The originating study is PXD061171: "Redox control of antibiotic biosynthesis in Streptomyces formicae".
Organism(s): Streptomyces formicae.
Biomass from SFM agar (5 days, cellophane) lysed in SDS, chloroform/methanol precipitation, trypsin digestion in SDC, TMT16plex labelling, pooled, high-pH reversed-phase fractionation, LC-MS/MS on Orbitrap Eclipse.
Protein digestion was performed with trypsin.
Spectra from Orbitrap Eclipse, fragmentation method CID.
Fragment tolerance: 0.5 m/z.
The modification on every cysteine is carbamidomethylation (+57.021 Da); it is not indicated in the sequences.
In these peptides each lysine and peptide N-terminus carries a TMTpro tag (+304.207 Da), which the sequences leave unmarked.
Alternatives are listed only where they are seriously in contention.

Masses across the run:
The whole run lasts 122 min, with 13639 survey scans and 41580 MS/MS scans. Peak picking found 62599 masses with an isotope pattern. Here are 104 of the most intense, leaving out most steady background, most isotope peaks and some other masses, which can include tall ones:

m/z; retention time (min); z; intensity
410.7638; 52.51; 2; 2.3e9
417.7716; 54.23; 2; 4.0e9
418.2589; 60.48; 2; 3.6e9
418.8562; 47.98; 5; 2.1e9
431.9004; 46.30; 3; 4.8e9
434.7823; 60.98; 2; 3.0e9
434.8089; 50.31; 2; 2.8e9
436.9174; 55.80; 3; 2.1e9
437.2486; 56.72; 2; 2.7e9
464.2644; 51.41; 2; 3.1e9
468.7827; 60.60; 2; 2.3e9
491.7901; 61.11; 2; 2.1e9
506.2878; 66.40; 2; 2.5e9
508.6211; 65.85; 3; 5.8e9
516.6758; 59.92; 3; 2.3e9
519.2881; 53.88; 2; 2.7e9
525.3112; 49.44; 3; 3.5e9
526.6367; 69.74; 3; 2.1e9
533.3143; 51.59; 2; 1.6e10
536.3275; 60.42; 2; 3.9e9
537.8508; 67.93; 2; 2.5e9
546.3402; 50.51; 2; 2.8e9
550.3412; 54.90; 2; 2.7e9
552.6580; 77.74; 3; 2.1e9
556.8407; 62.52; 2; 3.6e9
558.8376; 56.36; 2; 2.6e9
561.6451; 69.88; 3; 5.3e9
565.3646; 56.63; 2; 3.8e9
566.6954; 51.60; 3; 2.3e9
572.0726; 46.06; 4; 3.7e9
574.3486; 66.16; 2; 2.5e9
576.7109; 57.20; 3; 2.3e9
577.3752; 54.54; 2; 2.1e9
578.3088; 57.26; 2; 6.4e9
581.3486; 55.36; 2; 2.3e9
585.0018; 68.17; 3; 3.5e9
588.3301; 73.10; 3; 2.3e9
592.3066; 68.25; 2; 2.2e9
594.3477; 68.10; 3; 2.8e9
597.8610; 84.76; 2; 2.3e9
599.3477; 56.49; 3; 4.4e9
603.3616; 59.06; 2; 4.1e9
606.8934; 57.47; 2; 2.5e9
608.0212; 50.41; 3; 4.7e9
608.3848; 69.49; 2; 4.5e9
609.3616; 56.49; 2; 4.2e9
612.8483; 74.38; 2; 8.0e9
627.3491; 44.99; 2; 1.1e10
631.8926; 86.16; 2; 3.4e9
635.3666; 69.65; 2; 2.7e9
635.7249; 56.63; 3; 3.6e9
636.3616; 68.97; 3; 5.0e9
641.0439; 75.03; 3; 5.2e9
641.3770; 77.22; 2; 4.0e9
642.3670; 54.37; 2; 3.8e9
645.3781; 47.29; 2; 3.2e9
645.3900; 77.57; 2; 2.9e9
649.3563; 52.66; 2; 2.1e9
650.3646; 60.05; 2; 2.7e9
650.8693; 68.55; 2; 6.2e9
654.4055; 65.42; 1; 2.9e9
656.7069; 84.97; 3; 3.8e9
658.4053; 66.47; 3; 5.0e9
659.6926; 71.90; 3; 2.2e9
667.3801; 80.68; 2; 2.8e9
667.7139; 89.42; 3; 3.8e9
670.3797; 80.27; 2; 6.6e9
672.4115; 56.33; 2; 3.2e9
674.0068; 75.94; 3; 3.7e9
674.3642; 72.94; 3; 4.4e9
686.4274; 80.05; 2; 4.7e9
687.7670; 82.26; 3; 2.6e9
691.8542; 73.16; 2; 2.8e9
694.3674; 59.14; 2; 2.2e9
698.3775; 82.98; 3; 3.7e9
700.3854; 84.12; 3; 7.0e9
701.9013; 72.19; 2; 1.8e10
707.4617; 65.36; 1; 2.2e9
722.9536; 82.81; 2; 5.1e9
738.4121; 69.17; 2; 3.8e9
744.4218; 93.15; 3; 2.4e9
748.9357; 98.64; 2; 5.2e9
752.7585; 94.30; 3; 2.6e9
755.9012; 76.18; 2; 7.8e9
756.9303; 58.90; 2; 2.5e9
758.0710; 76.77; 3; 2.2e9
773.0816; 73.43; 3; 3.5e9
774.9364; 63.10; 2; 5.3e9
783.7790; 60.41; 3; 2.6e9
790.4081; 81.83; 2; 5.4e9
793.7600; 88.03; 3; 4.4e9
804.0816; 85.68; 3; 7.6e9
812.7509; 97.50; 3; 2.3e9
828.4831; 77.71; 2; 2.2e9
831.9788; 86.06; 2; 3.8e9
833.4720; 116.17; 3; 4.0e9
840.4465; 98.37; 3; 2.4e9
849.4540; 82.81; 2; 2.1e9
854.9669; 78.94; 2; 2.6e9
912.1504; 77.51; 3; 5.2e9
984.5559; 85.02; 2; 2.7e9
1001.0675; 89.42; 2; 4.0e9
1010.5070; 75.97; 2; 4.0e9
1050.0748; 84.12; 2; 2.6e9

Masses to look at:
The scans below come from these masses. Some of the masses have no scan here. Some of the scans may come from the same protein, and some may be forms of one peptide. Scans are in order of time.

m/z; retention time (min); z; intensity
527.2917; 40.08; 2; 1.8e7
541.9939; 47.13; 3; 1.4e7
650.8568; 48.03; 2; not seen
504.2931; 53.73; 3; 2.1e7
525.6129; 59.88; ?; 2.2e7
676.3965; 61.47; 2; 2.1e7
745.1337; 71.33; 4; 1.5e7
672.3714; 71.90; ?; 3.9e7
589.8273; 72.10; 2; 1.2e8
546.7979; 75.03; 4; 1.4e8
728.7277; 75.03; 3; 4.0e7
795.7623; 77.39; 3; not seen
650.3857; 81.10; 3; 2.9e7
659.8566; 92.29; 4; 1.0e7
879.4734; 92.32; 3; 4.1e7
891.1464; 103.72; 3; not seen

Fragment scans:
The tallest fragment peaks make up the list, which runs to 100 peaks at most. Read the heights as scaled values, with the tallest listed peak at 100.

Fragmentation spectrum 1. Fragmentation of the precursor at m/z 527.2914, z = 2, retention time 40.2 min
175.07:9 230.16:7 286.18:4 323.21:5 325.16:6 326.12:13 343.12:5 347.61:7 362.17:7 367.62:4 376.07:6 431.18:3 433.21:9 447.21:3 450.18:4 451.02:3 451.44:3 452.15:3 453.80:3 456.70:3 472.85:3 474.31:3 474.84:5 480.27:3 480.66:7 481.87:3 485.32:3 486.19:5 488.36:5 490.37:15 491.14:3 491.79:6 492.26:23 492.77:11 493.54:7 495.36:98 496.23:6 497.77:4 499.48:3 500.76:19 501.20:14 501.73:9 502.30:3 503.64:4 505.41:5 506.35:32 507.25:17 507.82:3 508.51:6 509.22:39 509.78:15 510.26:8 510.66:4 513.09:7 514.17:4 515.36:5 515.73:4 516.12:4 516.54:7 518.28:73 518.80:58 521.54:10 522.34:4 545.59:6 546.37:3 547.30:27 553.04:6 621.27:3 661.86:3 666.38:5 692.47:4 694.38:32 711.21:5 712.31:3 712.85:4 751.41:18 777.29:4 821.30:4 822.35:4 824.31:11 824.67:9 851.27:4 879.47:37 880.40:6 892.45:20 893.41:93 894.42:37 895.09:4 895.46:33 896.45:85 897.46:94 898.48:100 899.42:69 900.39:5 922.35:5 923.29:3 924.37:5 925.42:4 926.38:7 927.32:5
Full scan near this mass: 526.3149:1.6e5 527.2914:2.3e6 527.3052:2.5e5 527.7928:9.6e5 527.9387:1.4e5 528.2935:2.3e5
Plausible peptides: {"GANFGQR": "98%"}
Source protein: Integral membrane protein (KY5_3272, A0A291Q916)
Peaks accounted for: 175.07 is y1+; 507.25 is y4+; 621.27 is y5+; 362.17 is b1+; 433.21 is b2+; 547.30 is b3+; 694.38 is b4+; 751.41 is b5+; 879.47 is b6+; 286.18 is y2-NH3+; 518.28 is parent-H2O++; 880.40 is b6+ isotope

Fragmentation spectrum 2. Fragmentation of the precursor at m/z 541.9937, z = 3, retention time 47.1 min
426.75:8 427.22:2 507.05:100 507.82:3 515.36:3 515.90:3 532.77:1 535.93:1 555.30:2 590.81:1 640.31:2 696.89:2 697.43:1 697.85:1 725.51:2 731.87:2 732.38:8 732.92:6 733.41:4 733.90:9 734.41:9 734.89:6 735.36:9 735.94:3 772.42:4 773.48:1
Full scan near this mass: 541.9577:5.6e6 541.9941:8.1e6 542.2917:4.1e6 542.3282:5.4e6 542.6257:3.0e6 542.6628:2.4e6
Plausible peptides: {"KDQEAVIGR": "90%"}
Source protein: Deferrochelatase (KY5_3984, A0A291QBJ7)
Peaks accounted for: 515.36 is y5+; 772.42 is y7+; 426.75 is b2++; 640.31 is b6++; 773.48 is y7+ isotope

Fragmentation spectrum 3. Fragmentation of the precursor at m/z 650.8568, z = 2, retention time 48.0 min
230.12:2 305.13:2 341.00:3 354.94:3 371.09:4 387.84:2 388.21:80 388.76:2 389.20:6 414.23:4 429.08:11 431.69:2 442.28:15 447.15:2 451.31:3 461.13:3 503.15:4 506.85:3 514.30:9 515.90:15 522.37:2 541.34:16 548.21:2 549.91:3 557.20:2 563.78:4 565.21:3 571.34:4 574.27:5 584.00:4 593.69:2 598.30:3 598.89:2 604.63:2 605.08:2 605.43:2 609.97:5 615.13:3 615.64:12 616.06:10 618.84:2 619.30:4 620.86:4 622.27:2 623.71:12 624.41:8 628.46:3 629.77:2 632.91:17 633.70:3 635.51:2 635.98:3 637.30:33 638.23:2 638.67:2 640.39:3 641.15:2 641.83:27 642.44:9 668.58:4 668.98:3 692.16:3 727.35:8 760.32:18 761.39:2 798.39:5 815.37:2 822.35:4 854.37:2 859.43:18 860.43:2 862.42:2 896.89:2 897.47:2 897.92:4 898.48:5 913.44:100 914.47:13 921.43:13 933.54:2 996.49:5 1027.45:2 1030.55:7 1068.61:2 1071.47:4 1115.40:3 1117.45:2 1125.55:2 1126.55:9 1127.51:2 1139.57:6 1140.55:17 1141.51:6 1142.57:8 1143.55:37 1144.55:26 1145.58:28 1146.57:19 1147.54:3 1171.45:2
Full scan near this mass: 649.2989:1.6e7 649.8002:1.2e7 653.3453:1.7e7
Plausible peptides: {"HVWADGGVR": "99%"}
Source protein: GMP reductase (guaB1, A0ABY3WRM5)
Peaks accounted for: 388.21 is y4+; 503.15 is y5+; 574.27 is y6+; 760.32 is y7+; 859.43 is y8+; 442.28 is b1+; 541.34 is b2+; 727.35 is b3+; 798.39 is b4+; 913.44 is b5+; 514.30 is b7++; 1126.55 is b8+; 414.23 is a1+; 641.83 is parent-H2O++; 761.39 is y7+ isotope; 860.43 is y8+ isotope; 914.47 is b5+ isotope; 1127.51 is b8+ isotope

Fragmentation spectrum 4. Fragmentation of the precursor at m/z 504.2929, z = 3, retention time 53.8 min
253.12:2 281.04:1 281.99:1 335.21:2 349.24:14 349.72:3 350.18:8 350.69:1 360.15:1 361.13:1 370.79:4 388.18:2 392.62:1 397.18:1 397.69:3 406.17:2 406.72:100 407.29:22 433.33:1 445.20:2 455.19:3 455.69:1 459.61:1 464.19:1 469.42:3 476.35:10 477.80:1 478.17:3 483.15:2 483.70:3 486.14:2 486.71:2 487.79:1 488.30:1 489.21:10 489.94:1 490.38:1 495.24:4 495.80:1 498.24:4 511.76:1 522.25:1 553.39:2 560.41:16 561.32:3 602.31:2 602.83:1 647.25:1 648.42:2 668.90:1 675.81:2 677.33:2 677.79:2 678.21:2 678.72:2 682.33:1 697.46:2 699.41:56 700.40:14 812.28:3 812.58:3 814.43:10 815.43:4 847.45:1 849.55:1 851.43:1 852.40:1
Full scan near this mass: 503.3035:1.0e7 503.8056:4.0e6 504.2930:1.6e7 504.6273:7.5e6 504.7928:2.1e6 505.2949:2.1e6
Plausible peptides: {"ALAHDPITVNR": "99%"}
Source protein: DUF3263 domain-containing protein (KY5_3678c, A0A291QB14)
Peaks accounted for: 699.41 is y6+; 814.43 is y7+; 476.35 is y8++; 560.41 is b3+; 697.46 is b4+; 349.24 is b4++; 812.28 is b5+; 406.72 is b5++; 455.19 is b6++; 397.69 is b5-H2O++; 489.21 is y4+ or b2+; 561.32 is b3+ isotope; 700.40 is y6+ isotope; 815.43 is y7+ isotope

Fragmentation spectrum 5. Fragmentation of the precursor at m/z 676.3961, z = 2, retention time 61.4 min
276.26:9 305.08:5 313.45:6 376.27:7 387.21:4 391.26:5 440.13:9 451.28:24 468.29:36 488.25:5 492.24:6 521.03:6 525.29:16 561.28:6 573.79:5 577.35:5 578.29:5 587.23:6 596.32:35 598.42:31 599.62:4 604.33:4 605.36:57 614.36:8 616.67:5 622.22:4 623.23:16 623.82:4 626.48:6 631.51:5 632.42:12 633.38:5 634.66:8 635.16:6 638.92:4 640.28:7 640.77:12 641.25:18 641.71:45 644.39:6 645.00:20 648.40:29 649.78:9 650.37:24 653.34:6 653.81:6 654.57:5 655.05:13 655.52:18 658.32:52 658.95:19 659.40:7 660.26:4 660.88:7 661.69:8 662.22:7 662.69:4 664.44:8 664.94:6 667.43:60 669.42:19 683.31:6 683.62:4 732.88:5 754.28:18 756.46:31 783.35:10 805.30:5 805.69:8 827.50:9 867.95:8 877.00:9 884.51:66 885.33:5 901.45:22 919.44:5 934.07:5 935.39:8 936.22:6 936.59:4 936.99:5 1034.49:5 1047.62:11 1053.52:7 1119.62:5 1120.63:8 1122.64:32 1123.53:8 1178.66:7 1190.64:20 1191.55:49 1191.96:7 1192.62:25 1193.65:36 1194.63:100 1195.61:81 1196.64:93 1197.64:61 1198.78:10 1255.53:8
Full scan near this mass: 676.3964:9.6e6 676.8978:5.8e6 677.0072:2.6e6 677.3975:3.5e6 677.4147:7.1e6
Plausible peptides: {"YGASAFK": "99%"}
Source protein: Phytoene dehydrogenase-related proteins (KY5_6765, A0A291QK05)
Peaks accounted for: 451.28 is y1+; 598.42 is y2+; 669.42 is y3+; 756.46 is y4+; 827.50 is y5+; 884.51 is y6+; 468.29 is b1+; 525.29 is b2+; 596.32 is b3+; 683.31 is b4+; 754.28 is b5+; 901.45 is b6+; 440.13 is a1+; 667.43 is parent-H2O++; 885.33 is y6+ isotope

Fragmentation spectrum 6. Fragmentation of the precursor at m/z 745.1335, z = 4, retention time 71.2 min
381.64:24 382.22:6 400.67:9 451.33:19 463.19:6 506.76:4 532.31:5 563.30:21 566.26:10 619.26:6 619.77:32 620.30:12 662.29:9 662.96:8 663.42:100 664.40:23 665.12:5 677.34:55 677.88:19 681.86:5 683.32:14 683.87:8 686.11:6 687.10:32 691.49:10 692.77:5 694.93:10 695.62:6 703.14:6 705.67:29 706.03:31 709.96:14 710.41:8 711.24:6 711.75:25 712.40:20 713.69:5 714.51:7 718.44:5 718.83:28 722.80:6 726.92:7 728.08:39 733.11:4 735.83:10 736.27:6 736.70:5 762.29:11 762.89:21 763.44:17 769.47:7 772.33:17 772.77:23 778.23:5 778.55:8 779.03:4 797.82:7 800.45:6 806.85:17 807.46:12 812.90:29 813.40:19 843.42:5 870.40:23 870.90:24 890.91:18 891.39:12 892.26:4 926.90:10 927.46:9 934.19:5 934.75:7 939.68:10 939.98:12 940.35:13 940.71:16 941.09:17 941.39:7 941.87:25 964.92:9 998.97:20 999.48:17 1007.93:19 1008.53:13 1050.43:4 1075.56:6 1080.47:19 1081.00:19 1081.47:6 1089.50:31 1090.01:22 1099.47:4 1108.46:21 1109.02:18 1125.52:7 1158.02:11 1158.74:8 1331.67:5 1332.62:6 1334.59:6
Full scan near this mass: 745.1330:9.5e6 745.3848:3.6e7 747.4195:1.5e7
Plausible peptides: {"RGEDYSLIDTTGPAFSYHPDK": "99%"}
Source protein: Argininosuccinate synthase (argG, A0A291QN92)
Peaks accounted for: 451.33 is y1+; 566.26 is y2+; 663.42 is y3+; 800.45 is y4+; 1050.43 is y6+; 683.32 is y9++; 711.75 is y10++; 762.89 is y11++; 812.90 is y12++; 870.90 is y13++; 926.90 is y14++; 1109.02 is y17++; 381.64 is b4++; 506.76 is b6++; 1125.52 is b7+; 563.30 is b7++; 619.77 is b8++; 677.34 is b9++; 728.08 is b10++; 778.55 is b11++; 806.85 is b12++; 890.91 is b14++; 964.92 is b15++; 1007.93 is b16++; 1089.50 is b17++; 1158.02 is b18++; 664.40 is y3+ isotope

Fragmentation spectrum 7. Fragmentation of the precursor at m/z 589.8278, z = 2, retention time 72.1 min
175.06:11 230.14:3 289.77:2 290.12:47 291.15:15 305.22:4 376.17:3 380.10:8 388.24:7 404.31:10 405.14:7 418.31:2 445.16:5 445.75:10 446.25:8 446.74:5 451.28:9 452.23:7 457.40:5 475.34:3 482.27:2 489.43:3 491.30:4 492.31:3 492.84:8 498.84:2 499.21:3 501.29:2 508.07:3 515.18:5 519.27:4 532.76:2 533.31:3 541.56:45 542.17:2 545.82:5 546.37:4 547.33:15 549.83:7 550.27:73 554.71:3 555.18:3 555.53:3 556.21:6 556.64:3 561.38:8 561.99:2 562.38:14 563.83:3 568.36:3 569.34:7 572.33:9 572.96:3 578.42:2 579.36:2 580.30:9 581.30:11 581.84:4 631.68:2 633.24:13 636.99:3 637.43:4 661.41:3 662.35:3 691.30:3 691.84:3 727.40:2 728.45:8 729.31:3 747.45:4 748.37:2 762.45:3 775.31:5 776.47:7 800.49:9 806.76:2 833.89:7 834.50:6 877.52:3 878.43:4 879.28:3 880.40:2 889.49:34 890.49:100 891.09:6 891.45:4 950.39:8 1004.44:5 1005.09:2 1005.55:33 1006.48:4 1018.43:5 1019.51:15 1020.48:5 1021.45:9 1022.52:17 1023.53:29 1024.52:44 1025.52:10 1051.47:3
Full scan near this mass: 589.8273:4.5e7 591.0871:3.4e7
Plausible peptides: none found

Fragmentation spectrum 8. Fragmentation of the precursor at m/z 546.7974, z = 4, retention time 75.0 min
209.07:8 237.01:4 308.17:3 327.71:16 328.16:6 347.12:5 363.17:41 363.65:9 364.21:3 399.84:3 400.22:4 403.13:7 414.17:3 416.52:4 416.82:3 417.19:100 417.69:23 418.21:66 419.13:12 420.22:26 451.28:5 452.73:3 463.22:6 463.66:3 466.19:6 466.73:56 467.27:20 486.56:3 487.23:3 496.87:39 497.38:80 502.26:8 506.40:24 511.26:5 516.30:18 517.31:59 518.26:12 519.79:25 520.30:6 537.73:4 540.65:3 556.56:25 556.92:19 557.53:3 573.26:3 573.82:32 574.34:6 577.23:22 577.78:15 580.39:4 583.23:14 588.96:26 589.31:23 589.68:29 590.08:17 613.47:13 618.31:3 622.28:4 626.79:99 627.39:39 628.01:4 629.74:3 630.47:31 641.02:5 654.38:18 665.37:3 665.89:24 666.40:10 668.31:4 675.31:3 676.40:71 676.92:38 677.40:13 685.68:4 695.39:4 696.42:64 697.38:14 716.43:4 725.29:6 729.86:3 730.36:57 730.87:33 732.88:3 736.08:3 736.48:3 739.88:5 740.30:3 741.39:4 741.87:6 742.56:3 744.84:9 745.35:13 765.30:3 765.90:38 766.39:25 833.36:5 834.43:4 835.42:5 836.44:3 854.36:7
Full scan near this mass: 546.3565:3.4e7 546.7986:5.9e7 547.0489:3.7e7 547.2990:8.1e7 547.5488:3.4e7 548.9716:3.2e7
Plausible peptides: {"DYIHVVDLAEAHVATAR": "99%"}
Source protein: UDP-glucose 4-epimerase (KY5_3152, A0A291Q8P1)
Peaks accounted for: 517.31 is y5+; 654.38 is y6+; 327.71 is y6++; 363.17 is y7++; 854.36 is y8+; 519.79 is y10++; 577.23 is y11++; 626.79 is y12++; 676.40 is y13++; 745.35 is y14++; 589.31 is y16+++; 420.22 is b1+; 583.23 is b2+; 696.42 is b3+; 833.36 is b4+; 417.19 is b4++; 466.73 is b5++; 516.30 is b6++; 573.82 is b7++; 630.47 is b8++; 665.89 is b9++; 730.36 is b10++; 765.90 is b11++; 556.92 is b12+++; 613.47 is b14+++; 518.26 is y5+ isotope; 697.38 is b3+ isotope

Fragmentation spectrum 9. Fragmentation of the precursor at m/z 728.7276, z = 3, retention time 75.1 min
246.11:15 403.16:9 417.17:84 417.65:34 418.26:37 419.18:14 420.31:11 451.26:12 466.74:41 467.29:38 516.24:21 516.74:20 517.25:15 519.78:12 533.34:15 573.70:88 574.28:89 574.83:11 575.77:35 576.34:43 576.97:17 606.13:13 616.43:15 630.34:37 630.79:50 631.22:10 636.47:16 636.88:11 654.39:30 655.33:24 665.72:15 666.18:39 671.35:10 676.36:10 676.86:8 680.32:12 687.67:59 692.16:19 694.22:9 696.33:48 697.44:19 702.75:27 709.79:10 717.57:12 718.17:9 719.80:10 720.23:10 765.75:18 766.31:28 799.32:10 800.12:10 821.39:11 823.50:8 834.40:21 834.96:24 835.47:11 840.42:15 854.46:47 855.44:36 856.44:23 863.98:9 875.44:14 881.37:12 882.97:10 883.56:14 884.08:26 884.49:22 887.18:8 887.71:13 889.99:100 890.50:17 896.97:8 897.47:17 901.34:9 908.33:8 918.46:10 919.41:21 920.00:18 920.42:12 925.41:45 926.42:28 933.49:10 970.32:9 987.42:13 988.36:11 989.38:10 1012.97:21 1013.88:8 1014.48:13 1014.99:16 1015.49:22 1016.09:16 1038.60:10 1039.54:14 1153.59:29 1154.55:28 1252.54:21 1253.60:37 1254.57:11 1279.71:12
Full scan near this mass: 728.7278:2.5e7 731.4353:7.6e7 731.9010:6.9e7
The same neutral mass as scan 8, at another charge and at about the same time. Recurring here: scan 8's b5++, b7++, b8++, b9++, y6+, y8+, y10++ and y13++.
Plausible peptides: {"DYIHVVDLAEAHVATAR": "99%"}
Source protein: UDP-glucose 4-epimerase (KY5_3152, A0A291Q8P1)
Peaks accounted for: 246.11 is y2+; 418.26 is y4+; 654.39 is y6+; 854.46 is y8+; 925.41 is y9+; 1038.60 is y10+; 519.78 is y10++; 1153.59 is y11+; 676.36 is y13++; 882.97 is y16++; 696.33 is b3+; 417.17 is b4++; 466.74 is b5++; 574.28 is b7++; 630.79 is b8++; 666.18 is b9++; 834.40 is b12++; 884.08 is b13++; 919.41 is b14++; 419.18 is y4+ isotope; 697.44 is b3+ isotope; 926.42 is y9+ isotope

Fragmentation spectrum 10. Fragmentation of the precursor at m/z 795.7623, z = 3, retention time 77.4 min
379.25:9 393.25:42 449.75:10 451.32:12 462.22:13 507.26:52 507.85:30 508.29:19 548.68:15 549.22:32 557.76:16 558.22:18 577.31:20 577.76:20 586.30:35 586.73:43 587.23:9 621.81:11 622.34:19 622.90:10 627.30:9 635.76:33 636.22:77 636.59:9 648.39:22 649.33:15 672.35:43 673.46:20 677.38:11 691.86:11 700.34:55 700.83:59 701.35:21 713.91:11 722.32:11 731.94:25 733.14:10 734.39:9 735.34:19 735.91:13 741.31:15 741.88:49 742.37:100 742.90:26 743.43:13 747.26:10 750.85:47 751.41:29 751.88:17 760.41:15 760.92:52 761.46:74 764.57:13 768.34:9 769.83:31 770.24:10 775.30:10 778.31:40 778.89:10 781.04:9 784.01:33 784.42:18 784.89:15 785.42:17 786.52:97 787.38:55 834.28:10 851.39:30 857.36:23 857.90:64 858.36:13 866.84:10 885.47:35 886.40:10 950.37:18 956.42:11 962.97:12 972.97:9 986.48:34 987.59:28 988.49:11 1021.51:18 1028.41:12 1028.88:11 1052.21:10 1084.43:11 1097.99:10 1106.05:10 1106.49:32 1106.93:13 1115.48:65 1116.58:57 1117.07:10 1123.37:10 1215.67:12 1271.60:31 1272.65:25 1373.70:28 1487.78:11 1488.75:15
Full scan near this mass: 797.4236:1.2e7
Plausible peptides: {"TLEHLDTGVETVNPIMGVR": "99%"}
Source protein: Argininosuccinate synthase (argG, A0A291QN92)
Peaks accounted for: 462.22 is y4+; 672.35 is y6+; 786.52 is y7+; 885.47 is y8+; 986.48 is y9+; 1115.48 is y10+; 1271.60 is y12+; 1487.78 is y14+; 648.39 is b3+; 393.25 is b4++; 449.75 is b5++; 507.26 is b6++; 557.76 is b7++; 586.30 is b8++; 635.76 is b9++; 700.83 is b10++; 750.85 is b11++; 857.90 is b13++; 962.97 is b15++; 1106.49 is b18++; 768.34 is y7-H2O+; 741.88 is b11-H2O++; 673.46 is y6+ isotope; 787.38 is y7+ isotope; 886.40 is y8+ isotope; 1116.58 is y10+ isotope; 1272.65 is y12+ isotope

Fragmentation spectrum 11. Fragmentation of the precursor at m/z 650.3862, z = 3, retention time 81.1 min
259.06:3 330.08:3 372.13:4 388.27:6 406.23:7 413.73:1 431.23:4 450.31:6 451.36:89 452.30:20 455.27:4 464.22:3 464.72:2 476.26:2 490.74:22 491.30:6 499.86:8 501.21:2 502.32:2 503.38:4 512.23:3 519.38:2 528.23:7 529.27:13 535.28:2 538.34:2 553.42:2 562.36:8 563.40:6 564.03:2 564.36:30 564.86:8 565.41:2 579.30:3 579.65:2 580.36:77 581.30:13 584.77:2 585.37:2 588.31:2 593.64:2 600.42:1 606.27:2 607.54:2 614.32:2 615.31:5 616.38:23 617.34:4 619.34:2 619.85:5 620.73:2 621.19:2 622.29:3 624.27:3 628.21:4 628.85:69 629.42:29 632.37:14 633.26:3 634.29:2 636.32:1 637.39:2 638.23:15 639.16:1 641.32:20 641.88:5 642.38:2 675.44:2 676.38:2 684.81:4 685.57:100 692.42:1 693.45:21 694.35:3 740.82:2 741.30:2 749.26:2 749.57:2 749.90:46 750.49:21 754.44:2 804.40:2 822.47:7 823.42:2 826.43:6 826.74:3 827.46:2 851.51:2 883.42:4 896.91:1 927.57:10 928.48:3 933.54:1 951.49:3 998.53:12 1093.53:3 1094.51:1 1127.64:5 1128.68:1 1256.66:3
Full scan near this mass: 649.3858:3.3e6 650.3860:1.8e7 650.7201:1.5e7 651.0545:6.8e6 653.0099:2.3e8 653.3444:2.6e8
Plausible peptides: {"TPLPLTAEELEK": "99%"}
Source protein: Pantothenate kinase (coaA, A0A291QDS0)
Peaks accounted for: 451.36 is y1+; 580.36 is y2+; 693.45 is y3+; 822.47 is y4+; 951.49 is y5+; 476.26 is y5++; 406.23 is b1+; 503.38 is b2+; 616.38 is b3+; 826.43 is b5+; 927.57 is b6+; 998.53 is b7+; 499.86 is b7++; 1127.64 is b8+; 564.36 is b8++; 1256.66 is b9+; 628.85 is b9++; 685.57 is b10++; 749.90 is b11++; 675.44 is y3-H2O+; 490.74 is b7-H2O++; 619.85 is b9-H2O++; 588.31 is a3+; 562.36 is y7++ or y2-H2O+; 452.30 is y1+ isotope; 581.30 is y2+ isotope; 617.34 is b3+ isotope; 694.35 is y3+ isotope; 823.42 is y4+ isotope; 928.48 is b6+ isotope; 1128.68 is b8+ isotope

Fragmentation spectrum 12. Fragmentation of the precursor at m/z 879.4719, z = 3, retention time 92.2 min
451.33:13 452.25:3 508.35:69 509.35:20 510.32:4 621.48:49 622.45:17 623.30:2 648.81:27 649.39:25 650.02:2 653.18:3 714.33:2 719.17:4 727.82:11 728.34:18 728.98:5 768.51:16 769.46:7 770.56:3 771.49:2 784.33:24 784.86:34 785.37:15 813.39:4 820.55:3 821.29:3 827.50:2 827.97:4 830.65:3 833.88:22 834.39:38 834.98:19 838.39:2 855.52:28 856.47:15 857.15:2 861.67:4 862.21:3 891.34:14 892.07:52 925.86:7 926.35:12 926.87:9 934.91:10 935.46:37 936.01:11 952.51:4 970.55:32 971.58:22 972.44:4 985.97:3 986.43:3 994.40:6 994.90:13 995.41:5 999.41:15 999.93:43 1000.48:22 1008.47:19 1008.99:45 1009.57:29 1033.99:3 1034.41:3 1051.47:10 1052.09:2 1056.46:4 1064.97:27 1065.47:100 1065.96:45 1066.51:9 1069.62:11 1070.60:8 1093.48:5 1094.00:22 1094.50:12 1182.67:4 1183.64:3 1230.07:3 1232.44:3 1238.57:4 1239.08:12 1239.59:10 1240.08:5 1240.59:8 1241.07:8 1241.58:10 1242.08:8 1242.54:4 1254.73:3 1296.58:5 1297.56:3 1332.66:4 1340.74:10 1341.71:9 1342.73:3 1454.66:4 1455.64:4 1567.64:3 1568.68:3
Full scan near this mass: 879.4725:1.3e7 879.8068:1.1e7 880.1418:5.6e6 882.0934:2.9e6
Plausible peptides: {"RELGEEYDSALVDSFLGK": "99%"}
Source protein: Integral membrane protein (KY5_3272, A0A291Q916)
Peaks accounted for: 451.33 is y1+; 508.35 is y2+; 621.48 is y3+; 768.51 is y4+; 855.52 is y5+; 970.55 is y6+; 1069.62 is y7+; 1182.67 is y8+; 1340.74 is y10+; 1296.58 is b8+; 648.81 is b8++; 1454.66 is b10+; 727.82 is b10++; 784.86 is b11++; 834.39 is b12++; 891.34 is b13++; 935.46 is b14++; 1008.99 is b15++; 1065.47 is b16++; 1094.00 is b17++; 952.51 is y6-H2O+; 1000.48 is b6-H2O+; 452.25 is y1+ isotope; 509.35 is y2+ isotope; 622.45 is y3+ isotope; 769.46 is y4+ isotope; 856.47 is y5+ isotope; 971.58 is y6+ isotope; 1070.60 is y7+ isotope; 1183.64 is y8+ isotope; 1297.56 is b8+ isotope; 1341.71 is y10+ isotope

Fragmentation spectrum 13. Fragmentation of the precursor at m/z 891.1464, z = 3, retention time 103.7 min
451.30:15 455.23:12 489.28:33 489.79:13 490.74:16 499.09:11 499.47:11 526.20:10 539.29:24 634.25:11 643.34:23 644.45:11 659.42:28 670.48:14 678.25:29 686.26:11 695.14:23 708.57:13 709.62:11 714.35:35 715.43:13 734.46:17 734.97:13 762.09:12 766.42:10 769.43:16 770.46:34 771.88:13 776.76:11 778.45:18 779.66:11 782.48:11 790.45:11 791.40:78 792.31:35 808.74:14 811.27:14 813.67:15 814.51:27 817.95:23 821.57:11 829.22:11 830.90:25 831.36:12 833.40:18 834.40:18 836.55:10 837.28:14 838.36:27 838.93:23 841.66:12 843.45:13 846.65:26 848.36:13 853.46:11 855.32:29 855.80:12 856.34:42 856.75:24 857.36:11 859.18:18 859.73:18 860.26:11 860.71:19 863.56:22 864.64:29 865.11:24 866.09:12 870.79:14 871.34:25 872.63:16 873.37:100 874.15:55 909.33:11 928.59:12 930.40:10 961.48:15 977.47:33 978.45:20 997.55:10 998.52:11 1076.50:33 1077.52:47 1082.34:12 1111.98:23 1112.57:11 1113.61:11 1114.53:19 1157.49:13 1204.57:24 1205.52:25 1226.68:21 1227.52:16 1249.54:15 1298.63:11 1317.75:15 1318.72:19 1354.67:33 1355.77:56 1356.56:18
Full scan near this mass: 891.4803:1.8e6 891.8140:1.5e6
Plausible peptides: {"SNGDLWVQIGANDALVAFHALR": "99%"}
Source protein: Deferrochelatase (KY5_3984, A0A291QBJ7)
Peaks accounted for: 643.34 is y5+; 714.35 is y6+; 997.55 is y9+; 1112.57 is y10+; 1226.68 is y11+; 1354.67 is y13+; 734.46 is y14++; 678.25 is b4+; 791.40 is b5+; 977.47 is b6+; 1076.50 is b7+; 1204.57 is b8+; 1317.75 is b9+; 873.37 is b14++; 644.45 is y5+ isotope; 715.43 is y6+ isotope; 792.31 is b5+ isotope; 978.45 is b6+ isotope; 1227.52 is y11+ isotope

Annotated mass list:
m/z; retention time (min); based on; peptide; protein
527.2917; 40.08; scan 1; GANFGQR; Integral membrane protein (A0A291Q916)
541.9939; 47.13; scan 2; KDQEAVIGR; Deferrochelatase (A0A291QBJ7)
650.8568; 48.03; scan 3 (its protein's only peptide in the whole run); HVWADGGVR; guaB1 (rests on one peptide)
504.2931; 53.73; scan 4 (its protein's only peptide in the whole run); ALAHDPITVNR; DUF3263 domain-containing protein (A0A291QB14) (rests on one peptide)
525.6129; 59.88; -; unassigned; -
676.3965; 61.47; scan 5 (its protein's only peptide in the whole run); YGASAFK; Phytoene dehydrogenase-related proteins (A0A291QK05) (rests on one peptide)
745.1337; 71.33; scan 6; RGEDYSLIDTTGPAFSYHPDK; argG
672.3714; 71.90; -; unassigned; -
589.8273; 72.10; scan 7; unassigned; -
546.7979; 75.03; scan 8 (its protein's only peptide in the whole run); DYIHVVDLAEAHVATAR; UDP-glucose 4-epimerase (A0A291Q8P1) (rests on one peptide)
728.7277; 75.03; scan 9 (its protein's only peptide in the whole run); DYIHVVDLAEAHVATAR; UDP-glucose 4-epimerase (A0A291Q8P1) (rests on one peptide)
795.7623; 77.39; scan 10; TLEHLDTGVETVNPIMGVR; argG
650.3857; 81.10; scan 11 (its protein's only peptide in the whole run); TPLPLTAEELEK; coaA (rests on one peptide)
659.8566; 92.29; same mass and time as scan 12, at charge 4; RELGEEYDSALVDSFLGK; Integral membrane protein (A0A291Q916)
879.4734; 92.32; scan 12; RELGEEYDSALVDSFLGK; Integral membrane protein (A0A291Q916)
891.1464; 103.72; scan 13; SNGDLWVQIGANDALVAFHALR; Deferrochelatase (A0A291QBJ7)

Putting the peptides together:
- Scans 1 and 12: 2 peptides of Integral membrane protein (KY5_3272, A0A291Q916). These scans cover residues 20-37 and 123-129 of its 139 residues.
- Scans 2 and 13: 2 peptides of Deferrochelatase (KY5_3984, A0A291QBJ7). These scans cover residues 167-188 and 279-287 of its 414 residues.
- Scans 6 and 10: 2 peptides of Argininosuccinate synthase (argG, A0A291QN92). These scans cover residues 206-224 and 366-386 of its 482 residues.